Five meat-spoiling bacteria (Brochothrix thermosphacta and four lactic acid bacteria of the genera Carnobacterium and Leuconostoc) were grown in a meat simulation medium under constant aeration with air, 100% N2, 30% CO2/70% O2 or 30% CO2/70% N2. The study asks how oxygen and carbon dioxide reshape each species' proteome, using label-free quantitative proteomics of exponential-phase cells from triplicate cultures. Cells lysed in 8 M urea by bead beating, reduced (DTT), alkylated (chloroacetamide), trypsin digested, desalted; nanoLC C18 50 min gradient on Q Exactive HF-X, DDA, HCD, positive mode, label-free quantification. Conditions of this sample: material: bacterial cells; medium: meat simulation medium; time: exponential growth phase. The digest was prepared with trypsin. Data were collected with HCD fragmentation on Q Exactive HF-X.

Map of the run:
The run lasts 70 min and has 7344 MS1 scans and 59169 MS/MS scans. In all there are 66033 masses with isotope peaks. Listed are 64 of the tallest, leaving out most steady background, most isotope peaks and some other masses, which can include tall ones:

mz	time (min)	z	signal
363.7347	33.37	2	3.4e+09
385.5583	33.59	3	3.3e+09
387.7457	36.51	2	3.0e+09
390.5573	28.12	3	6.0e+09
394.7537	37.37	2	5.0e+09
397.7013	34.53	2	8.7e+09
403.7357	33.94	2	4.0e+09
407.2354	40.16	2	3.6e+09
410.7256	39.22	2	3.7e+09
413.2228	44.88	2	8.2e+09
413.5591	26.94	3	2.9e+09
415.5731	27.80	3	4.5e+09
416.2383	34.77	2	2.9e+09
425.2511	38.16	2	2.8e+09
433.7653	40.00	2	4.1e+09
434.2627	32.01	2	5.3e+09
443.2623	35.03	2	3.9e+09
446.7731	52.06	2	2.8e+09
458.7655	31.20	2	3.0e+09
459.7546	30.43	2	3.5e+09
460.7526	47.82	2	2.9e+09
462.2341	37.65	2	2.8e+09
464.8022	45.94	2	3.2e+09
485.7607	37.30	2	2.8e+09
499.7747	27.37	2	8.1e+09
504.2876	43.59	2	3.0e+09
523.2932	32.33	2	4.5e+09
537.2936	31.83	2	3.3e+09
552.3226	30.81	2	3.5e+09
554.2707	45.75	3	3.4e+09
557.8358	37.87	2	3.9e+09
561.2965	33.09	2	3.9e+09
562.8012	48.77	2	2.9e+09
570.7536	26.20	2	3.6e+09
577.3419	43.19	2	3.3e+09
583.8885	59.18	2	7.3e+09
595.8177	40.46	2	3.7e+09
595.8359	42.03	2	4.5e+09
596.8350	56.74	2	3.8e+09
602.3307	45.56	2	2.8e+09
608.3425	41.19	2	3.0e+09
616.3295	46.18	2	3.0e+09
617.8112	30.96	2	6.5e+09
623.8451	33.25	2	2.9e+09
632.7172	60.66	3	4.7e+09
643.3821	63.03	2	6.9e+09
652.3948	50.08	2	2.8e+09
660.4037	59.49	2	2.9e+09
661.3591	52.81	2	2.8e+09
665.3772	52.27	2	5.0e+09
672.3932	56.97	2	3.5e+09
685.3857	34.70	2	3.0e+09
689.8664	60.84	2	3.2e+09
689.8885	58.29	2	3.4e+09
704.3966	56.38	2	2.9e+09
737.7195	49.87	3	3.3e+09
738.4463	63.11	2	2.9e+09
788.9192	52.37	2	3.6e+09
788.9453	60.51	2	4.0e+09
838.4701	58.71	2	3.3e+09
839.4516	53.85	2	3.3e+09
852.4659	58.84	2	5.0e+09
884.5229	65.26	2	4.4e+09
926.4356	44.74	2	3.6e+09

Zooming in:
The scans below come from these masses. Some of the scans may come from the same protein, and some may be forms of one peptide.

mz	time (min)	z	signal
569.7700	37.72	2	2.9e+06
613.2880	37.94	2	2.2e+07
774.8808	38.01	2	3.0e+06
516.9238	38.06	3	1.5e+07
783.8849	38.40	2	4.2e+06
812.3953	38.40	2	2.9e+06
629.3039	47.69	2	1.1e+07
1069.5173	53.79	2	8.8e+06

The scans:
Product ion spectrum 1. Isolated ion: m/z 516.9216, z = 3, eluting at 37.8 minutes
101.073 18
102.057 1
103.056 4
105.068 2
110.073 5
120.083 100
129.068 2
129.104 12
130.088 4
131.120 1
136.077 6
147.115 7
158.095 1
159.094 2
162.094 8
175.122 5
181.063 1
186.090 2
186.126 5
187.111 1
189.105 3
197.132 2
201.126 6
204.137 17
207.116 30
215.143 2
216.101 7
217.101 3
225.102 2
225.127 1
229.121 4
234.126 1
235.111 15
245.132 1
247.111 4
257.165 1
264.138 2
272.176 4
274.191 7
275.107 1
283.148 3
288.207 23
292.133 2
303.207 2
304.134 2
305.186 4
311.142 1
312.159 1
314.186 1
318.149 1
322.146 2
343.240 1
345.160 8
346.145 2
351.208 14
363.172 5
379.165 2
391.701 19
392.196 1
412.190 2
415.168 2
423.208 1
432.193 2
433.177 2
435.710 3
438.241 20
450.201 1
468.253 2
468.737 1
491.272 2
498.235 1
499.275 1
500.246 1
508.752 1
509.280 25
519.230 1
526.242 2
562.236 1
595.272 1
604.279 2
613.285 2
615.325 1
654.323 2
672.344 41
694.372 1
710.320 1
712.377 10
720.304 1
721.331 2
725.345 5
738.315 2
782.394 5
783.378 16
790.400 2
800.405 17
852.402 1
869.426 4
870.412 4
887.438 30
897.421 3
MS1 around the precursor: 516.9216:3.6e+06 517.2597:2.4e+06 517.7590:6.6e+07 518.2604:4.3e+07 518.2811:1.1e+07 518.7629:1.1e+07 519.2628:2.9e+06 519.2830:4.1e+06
Potential peptides:
#1 VEISSD(-18.01)SHPFYTGK	outside chance
#2 VEIS(-18.01)SDSHPFYTGK	outside chance
#3 VEISS(-18.01)DSHPFYTGK	outside chance
The site of the modification is ambiguous.
Ion assignments, taking the likeliest candidate: 102.057 (imm E); 110.073 (imm H); 120.083 (imm F); 129.104 (y1-H2O); 130.088 (y1-NH3); 136.077 (imm Y); 147.115 (y1); 186.126 (y2-H2O); 187.111 (y2-NH3); 201.126 (a2); 204.137 (y2); 229.121 (b2); 304.134 (int(YTG-H2O)); 305.186 (y3); 322.146 (int(YTG)); 412.190 (int(FYT)); 468.253 (y4); 468.737 (y8²⁺); 604.279 (y11²⁺); 613.285 (b6); 615.325 (y5); 694.372 (y6-H2O); 712.377 (y6); 725.345 (y13²⁺)

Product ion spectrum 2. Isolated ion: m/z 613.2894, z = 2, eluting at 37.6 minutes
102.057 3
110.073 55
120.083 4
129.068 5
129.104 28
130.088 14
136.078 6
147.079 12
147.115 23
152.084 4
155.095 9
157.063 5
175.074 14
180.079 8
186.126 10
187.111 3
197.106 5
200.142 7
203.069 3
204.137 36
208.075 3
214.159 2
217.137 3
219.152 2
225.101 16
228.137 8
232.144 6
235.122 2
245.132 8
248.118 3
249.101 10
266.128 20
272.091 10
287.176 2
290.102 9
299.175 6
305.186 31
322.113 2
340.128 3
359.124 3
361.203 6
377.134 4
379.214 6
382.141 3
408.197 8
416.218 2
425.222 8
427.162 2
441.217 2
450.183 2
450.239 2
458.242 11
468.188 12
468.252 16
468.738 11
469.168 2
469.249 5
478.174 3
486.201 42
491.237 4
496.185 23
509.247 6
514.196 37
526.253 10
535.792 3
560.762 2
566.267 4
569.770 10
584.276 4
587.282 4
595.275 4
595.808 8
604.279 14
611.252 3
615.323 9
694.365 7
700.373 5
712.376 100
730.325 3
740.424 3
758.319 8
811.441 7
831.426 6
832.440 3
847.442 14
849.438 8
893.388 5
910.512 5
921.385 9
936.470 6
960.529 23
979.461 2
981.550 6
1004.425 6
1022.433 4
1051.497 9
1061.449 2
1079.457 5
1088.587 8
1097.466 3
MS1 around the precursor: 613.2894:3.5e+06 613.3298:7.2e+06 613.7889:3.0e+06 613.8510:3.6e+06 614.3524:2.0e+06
Potential peptides:
#1 SSDSHPFYTGK	secure
Ion assignments: 110.073 (imm H); 120.083 (imm F); 129.104 (y1-H2O); 130.088 (y1-NH3); 136.078 (imm Y); 147.079 (a2); 147.115 (y1); 157.063 (b2-H2O); 175.074 (b2); 186.126 (y2-H2O); 187.111 (y2-NH3); 197.106 (int(SH-CO)); 203.069 (int(SD)); 204.137 (y2); 217.137 (int(PF-CO)); 225.101 (int(SH)); 235.122 (int(HP)); 245.132 (int(PF)); 272.091 (b3-H2O); 287.176 (y3-H2O); 290.102 (b3); 305.186 (y3); 340.128 (int(DSH)); 359.124 (b4-H2O); 377.134 (b4); 408.197 (int(PFY)); 416.218 (y7-H2O²⁺); 425.222 (y7²⁺); 427.162 (int(SDSH)); 450.239 (y4-H2O); 468.252 (y4); 468.738 (y8²⁺); 486.201 (a5); 496.185 (b5-H2O); 509.247 (int(PFYT)); 514.196 (b5); 526.253 (y9²⁺); 560.762 (y10-H2O²⁺); 566.267 (int(PFYTG)); 569.770 (y10²⁺); 604.279 (precursor-H2O²⁺); 611.252 (b6); 615.323 (y5); 694.365 (y6-H2O); 712.376 (y6); 730.325 (a7); 758.319 (b7); 831.426 (y7-H2O); 849.438 (y7); 893.388 (a8); 921.385 (b8); 936.470 (y8); 1004.425 (b9-H2O); 1022.433 (b9); 1051.497 (y9); 1061.449 (b10-H2O); 1079.457 (b10)

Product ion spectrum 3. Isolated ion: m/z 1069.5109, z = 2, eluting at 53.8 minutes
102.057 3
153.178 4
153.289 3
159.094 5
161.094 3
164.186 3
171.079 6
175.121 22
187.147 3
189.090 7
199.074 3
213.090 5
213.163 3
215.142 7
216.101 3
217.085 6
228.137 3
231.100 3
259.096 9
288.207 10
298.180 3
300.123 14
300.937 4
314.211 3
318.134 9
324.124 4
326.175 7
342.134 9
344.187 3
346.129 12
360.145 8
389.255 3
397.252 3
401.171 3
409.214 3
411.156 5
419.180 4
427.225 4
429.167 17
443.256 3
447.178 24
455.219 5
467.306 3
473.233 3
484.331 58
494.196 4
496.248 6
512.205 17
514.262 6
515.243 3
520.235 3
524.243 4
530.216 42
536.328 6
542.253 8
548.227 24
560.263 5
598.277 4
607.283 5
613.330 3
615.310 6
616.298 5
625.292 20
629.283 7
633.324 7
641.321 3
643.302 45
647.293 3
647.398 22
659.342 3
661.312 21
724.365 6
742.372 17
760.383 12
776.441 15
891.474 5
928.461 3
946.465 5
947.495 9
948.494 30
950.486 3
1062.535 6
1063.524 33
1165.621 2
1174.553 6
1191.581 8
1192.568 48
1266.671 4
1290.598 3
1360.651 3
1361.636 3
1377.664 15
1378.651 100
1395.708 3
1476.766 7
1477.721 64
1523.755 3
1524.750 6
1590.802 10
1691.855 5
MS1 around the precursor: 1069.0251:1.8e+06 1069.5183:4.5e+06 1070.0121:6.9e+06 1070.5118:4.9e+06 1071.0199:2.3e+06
Potential peptides:
#1 TSEETIVWEDGN(+0.98)EYPVIR	secure
Ion assignments: 102.057 (imm E); 159.094 (imm W); 161.094 (a2); 171.079 (b2-H2O); 175.121 (y1); 187.147 (int(TI-CO)); 189.090 (b2); 199.074 (int(SE-H2O)); 213.090 (int(ET-H2O)); 213.163 (int(IV)); 215.142 (int(TI)); 217.085 (int(SE)); 231.100 (int(ET)); 259.096 (int(EE)); 288.207 (y2); 300.123 (b3-H2O); 314.211 (int(TIV)); 318.134 (b3); 326.175 (int(ETI-H2O)); 342.134 (int(EET-H2O)); 344.187 (int(ETI)); 346.129 (int(SEE)); 360.145 (int(EET)); 419.180 (a4); 429.167 (b4-H2O); 443.256 (int(ETIV)); 447.178 (b4); 467.306 (y4-NH3); 473.233 (int(EETI)); 484.331 (y4); 520.235 (a5); 530.216 (b5-H2O); 548.227 (b5); 643.302 (b6-H2O); 647.398 (y5); 661.312 (b6); 742.372 (b7-H2O); 760.383 (b7); 776.441 (y6); 891.474 (y7); 928.461 (b8-H2O); 946.465 (b8); 948.494 (y8); 1063.524 (y9); 1174.553 (y10-H2O); 1192.568 (y10); 1378.651 (y11); 1477.721 (y12); 1590.802 (y13); 1691.855 (y14)

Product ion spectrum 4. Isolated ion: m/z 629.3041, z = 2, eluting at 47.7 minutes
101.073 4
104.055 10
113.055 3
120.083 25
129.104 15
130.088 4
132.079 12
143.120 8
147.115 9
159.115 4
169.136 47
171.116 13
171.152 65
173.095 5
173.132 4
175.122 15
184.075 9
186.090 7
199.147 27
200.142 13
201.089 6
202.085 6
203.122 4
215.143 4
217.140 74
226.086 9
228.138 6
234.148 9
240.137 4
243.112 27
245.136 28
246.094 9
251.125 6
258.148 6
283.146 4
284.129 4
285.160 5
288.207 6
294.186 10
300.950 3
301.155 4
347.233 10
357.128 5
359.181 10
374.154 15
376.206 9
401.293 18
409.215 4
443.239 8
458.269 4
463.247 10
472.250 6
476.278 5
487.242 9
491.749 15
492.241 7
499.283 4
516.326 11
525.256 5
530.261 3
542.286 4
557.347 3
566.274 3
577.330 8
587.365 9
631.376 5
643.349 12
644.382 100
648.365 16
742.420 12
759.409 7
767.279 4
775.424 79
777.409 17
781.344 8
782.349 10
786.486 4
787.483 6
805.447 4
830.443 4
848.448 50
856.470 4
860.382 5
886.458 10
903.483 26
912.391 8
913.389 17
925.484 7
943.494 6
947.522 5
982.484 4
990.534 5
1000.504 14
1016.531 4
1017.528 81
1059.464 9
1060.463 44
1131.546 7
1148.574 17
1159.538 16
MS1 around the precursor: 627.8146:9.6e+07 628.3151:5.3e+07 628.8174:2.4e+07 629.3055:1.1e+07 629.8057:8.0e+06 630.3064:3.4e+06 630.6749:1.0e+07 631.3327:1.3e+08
Potential peptides:
#1 VVFMD(-18.01)SSTDFK	outside chance
#2 VVFMDSST(-18.01)DFK	outside chance
#3 VVFMDS(-18.01)STDFK	outside chance
#4 VVFMDSS(-18.01)TDFK	outside chance
The site of the modification is ambiguous.
Ion assignments, taking the likeliest candidate: 104.055 (imm M); 120.083 (imm F); 129.104 (y1-H2O); 130.088 (y1-NH3); 147.115 (y1); 171.152 (a2); 199.147 (b2); 294.186 (y2); 409.215 (y3); 781.344 (y7); 912.391 (y8); 1059.464 (y9)

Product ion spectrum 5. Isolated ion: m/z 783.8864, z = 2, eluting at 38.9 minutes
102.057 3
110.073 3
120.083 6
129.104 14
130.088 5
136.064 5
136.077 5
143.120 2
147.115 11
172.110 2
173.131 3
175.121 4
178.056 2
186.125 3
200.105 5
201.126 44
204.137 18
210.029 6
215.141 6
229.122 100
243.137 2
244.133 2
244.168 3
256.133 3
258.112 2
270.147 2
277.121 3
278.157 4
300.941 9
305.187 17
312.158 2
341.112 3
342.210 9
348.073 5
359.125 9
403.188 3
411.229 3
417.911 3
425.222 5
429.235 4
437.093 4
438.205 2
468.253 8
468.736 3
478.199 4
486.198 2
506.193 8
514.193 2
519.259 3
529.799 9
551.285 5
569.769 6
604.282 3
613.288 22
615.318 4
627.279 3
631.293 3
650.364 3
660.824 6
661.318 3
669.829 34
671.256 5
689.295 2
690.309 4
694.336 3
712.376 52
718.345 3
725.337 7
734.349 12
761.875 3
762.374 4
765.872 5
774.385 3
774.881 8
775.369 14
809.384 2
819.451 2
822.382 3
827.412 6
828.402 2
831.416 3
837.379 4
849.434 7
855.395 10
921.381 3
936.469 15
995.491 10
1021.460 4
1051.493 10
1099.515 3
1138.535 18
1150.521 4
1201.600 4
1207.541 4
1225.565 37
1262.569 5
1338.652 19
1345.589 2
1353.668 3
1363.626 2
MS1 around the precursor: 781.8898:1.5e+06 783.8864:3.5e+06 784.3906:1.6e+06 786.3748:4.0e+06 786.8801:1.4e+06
Relative to scan 2, the neutral mass is about 341.19 Da heavier. The peaks in common include that scan's y5, y6, y7, y7²⁺, y8, y8²⁺, y9 and y10²⁺. Moved by the same mass: that scan's b3 to 631.293 (b6 here), b4 to 718.345 (b7 here), b5 to 855.395 (b8 here), b7 to 1099.515 (b10 here), b8 to 1262.569 (b11 here).
Potential peptides:
#1 VEISSDSHPFYTGK	secure
Ion assignments: 102.057 (imm E); 110.073 (imm H); 120.083 (imm F); 129.104 (y1-H2O); 130.088 (y1-NH3); 136.077 (imm Y); 147.115 (y1); 186.125 (y2-H2O); 201.126 (a2); 204.137 (y2); 215.141 (int(EI-CO)); 229.122 (b2); 243.137 (int(EI)); 305.187 (y3); 342.210 (b3); 403.188 (int(ISSD)); 411.229 (b4-H2O); 425.222 (y7²⁺); 429.235 (b4); 468.253 (y4); 468.736 (y8²⁺); 569.769 (y10²⁺); 604.282 (y11-H2O²⁺); 613.288 (y11²⁺); 615.318 (y5); 631.293 (b6); 660.824 (y12-H2O²⁺); 661.318 (y12-NH3²⁺); 669.829 (y12²⁺); 712.376 (y6); 718.345 (b7); 725.337 (y13-H2O²⁺); 734.349 (y13²⁺); 774.881 (precursor-H2O²⁺); 775.369 (precursor-NH3²⁺); 831.416 (y7-H2O); 837.379 (b8-H2O); 849.434 (y7); 855.395 (b8); 936.469 (y8); 1051.493 (y9); 1099.515 (b10); 1138.535 (y10); 1207.541 (y11-H2O); 1225.565 (y11); 1262.569 (b11); 1338.652 (y12); 1363.626 (b12)

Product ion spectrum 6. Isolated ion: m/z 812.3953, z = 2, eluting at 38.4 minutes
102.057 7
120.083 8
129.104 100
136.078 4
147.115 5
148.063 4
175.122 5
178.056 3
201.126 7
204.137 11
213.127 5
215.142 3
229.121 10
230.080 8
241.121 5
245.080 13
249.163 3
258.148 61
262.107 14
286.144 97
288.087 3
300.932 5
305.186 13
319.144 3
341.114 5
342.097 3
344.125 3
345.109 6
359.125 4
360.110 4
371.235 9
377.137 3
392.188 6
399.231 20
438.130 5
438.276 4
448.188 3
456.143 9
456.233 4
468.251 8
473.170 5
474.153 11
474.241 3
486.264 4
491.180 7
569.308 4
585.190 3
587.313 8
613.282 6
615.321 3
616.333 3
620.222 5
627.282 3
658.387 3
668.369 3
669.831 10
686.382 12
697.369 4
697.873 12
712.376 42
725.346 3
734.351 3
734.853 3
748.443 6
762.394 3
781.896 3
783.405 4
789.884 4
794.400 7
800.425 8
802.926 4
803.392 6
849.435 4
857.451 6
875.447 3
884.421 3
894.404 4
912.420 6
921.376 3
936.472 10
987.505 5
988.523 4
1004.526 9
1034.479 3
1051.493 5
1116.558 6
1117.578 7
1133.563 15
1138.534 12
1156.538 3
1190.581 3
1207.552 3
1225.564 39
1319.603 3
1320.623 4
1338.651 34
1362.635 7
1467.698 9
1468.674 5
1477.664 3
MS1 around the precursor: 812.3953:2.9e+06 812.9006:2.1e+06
Relative to scan 5, this peptide measures about 57.02 Da heavier. Recurring here: scan 5's y8, y9, y10, y11, y11²⁺, y12, y12²⁺ and y13²⁺. Moved by the same mass: scan 5's b2 to 286.144, b3 to 399.231, b4 to 486.264, b8 to 912.420, b10 to 1156.538.
Potential peptides:
#1 (+57.02)-VEISSDSHPFYTGK	favoured
Ion assignments: 102.057 (imm E); 120.083 (imm F); 129.104 (a1); 136.078 (imm Y); 147.115 (y1); 201.126 (int(IS)); 204.137 (y2); 258.148 (a2); 286.144 (b2); 305.186 (y3); 371.235 (a3); 377.137 (int(SSDS)); 399.231 (b3); 468.251 (y4); 486.264 (b4); 613.282 (y11²⁺); 615.321 (y5); 669.831 (y12²⁺); 712.376 (y6); 725.346 (y13-H2O²⁺); 734.351 (y13²⁺); 734.853 (y13²⁺ iso1); 803.392 (precursor-H2O²⁺); 849.435 (y7); 884.421 (a8); 894.404 (b8-H2O); 912.420 (b8); 936.472 (y8); 1034.479 (y9-NH3); 1051.493 (y9); 1138.534 (y10); 1156.538 (b10); 1207.552 (y11-H2O); 1225.564 (y11); 1319.603 (b11); 1320.623 (y12-H2O); 1338.651 (y12); 1467.698 (y13); 1477.664 (b13)

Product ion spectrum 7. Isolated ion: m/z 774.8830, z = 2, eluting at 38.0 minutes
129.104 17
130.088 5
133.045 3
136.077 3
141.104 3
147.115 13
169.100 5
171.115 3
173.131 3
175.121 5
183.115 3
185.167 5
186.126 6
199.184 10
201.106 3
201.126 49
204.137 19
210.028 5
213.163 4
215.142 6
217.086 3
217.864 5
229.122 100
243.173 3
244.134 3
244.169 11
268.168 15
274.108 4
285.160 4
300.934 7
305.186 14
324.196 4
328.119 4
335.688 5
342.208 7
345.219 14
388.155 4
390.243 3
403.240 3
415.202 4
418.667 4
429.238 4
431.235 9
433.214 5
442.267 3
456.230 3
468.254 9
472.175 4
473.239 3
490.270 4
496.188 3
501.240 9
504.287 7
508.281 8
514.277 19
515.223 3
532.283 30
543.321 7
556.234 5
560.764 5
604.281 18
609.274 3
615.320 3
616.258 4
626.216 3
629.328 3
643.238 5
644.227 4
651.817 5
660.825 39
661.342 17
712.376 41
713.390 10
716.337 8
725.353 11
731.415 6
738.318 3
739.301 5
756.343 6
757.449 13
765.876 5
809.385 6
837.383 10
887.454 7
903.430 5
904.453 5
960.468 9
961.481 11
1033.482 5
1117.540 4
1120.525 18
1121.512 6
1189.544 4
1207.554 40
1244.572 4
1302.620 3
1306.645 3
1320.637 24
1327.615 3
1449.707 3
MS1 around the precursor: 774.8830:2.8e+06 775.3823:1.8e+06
Potential peptides:
#1 VEISSD(-18.01)SHPFYTGK	uncertain
#2 VEISSDS(-18.01)HPFYTGK	outside chance
#3 VEISS(-18.01)DSHPFYTGK	outside chance
The site of the modification is ambiguous.
Ion assignments, taking the likeliest candidate: 129.104 (y1-H2O); 130.088 (y1-NH3); 136.077 (imm Y); 147.115 (y1); 186.126 (y2-H2O); 201.126 (a2); 204.137 (y2); 229.122 (b2); 305.186 (y3); 324.196 (b3-H2O); 342.208 (b3); 429.238 (b4); 468.254 (y4); 560.764 (y10²⁺); 604.281 (y11²⁺); 615.320 (y5); 651.817 (y12-H2O²⁺); 660.825 (y12²⁺); 712.376 (y6); 716.337 (y13-H2O²⁺); 725.353 (y13²⁺); 765.876 (precursor-H2O²⁺); 809.385 (a8); 837.383 (b8); 1033.482 (y9); 1120.525 (y10); 1189.544 (y11-H2O); 1207.554 (y11); 1244.572 (b11); 1302.620 (y12-H2O); 1320.637 (y12); 1327.615 (b12-H2O)

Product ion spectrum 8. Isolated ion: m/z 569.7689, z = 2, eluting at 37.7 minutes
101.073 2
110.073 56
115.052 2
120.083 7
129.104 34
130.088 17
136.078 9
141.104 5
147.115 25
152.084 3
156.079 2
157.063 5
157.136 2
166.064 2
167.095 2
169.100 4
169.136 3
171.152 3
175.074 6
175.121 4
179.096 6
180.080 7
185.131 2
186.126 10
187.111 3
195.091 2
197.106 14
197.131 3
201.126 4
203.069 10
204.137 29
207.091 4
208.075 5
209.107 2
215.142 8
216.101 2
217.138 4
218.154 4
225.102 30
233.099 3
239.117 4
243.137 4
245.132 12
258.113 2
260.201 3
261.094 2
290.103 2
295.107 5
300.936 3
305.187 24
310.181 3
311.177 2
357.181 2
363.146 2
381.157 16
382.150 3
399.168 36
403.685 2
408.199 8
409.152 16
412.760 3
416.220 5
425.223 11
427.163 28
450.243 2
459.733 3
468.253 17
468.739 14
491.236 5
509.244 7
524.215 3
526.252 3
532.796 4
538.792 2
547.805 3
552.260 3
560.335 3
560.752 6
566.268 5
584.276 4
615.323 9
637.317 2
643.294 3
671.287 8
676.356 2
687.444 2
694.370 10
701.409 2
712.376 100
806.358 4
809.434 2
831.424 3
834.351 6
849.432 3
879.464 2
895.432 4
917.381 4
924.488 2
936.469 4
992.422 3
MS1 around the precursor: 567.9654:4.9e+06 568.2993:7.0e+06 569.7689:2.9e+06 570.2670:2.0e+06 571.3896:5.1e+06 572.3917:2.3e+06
Against scan 2, this peptide measures about 87.04 Da lighter. Recurring here: scan 2's y4, y5, y6, y7, y7²⁺, y8, y8²⁺ and y9²⁺. Shifted by that mass: scan 2's b5 to 427.163 (b4 here), b6 to 524.215 (b5 here), b7 to 671.287 (b6 here), b8 to 834.351 (b7 here), b10 to 992.422 (b9 here).
Potential peptides:
#1 SDSHPFYTGK	secure
Ion assignments: 110.073 (imm H); 120.083 (imm F); 129.104 (y1-H2O); 130.088 (y1-NH3); 136.078 (imm Y); 147.115 (y1); 175.074 (a2); 186.126 (y2-H2O); 187.111 (y2-NH3); 197.106 (int(SH-CO)); 203.069 (b2); 204.137 (y2); 207.091 (int(SH-H2O)); 217.138 (int(PF-CO)); 225.102 (int(SH)); 245.132 (int(PF)); 290.103 (b3); 305.187 (y3); 399.168 (a4); 408.199 (int(PFY)); 409.152 (b4-H2O); 416.220 (y7-H2O²⁺); 425.223 (y7²⁺); 427.163 (b4); 450.243 (y4-H2O); 459.733 (y8-H2O²⁺); 468.253 (y4); 468.739 (y8²⁺); 509.244 (int(PFYT)); 524.215 (b5); 526.252 (y9²⁺); 566.268 (int(PFYTG)); 615.323 (y5); 643.294 (a6); 671.287 (b6); 694.370 (y6-H2O); 712.376 (y6); 806.358 (a7); 831.424 (y7-H2O); 834.351 (b7); 849.432 (y7); 936.469 (y8); 992.422 (b9)

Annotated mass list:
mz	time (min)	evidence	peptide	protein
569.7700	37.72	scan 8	SDSHPFYTGK	rpmE2
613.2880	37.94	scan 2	SSDSHPFYTGK	rpmE2
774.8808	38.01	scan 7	VEISSD(-18.01)SHPFYTGK (site uncertain)	rpmE2
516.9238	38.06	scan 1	VEISSD(-18.01)SHPFYTGK (only a guess)	rpmE2, if the peptide is right
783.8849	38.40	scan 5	VEISSDSHPFYTGK	rpmE2
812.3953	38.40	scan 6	(+57.02)-VEISSDSHPFYTGK (uncertain)	rpmE2, if the peptide is right
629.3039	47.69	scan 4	VVFMD(-18.01)SSTDFK (only a guess)	rpmE2, if the peptide is right
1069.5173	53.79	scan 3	TSEETIVWEDGN(+0.98)EYPVIR	rpmE2

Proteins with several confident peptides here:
- Scans 2, 3, 5, 7 and 8: 4 peptides of Large ribosomal subunit protein bL31B (rpmE2, A0A1D2LJ72). These scans cover residues 30-61 of its 81 residues. Scans 1, 4 and 6 may belong here too.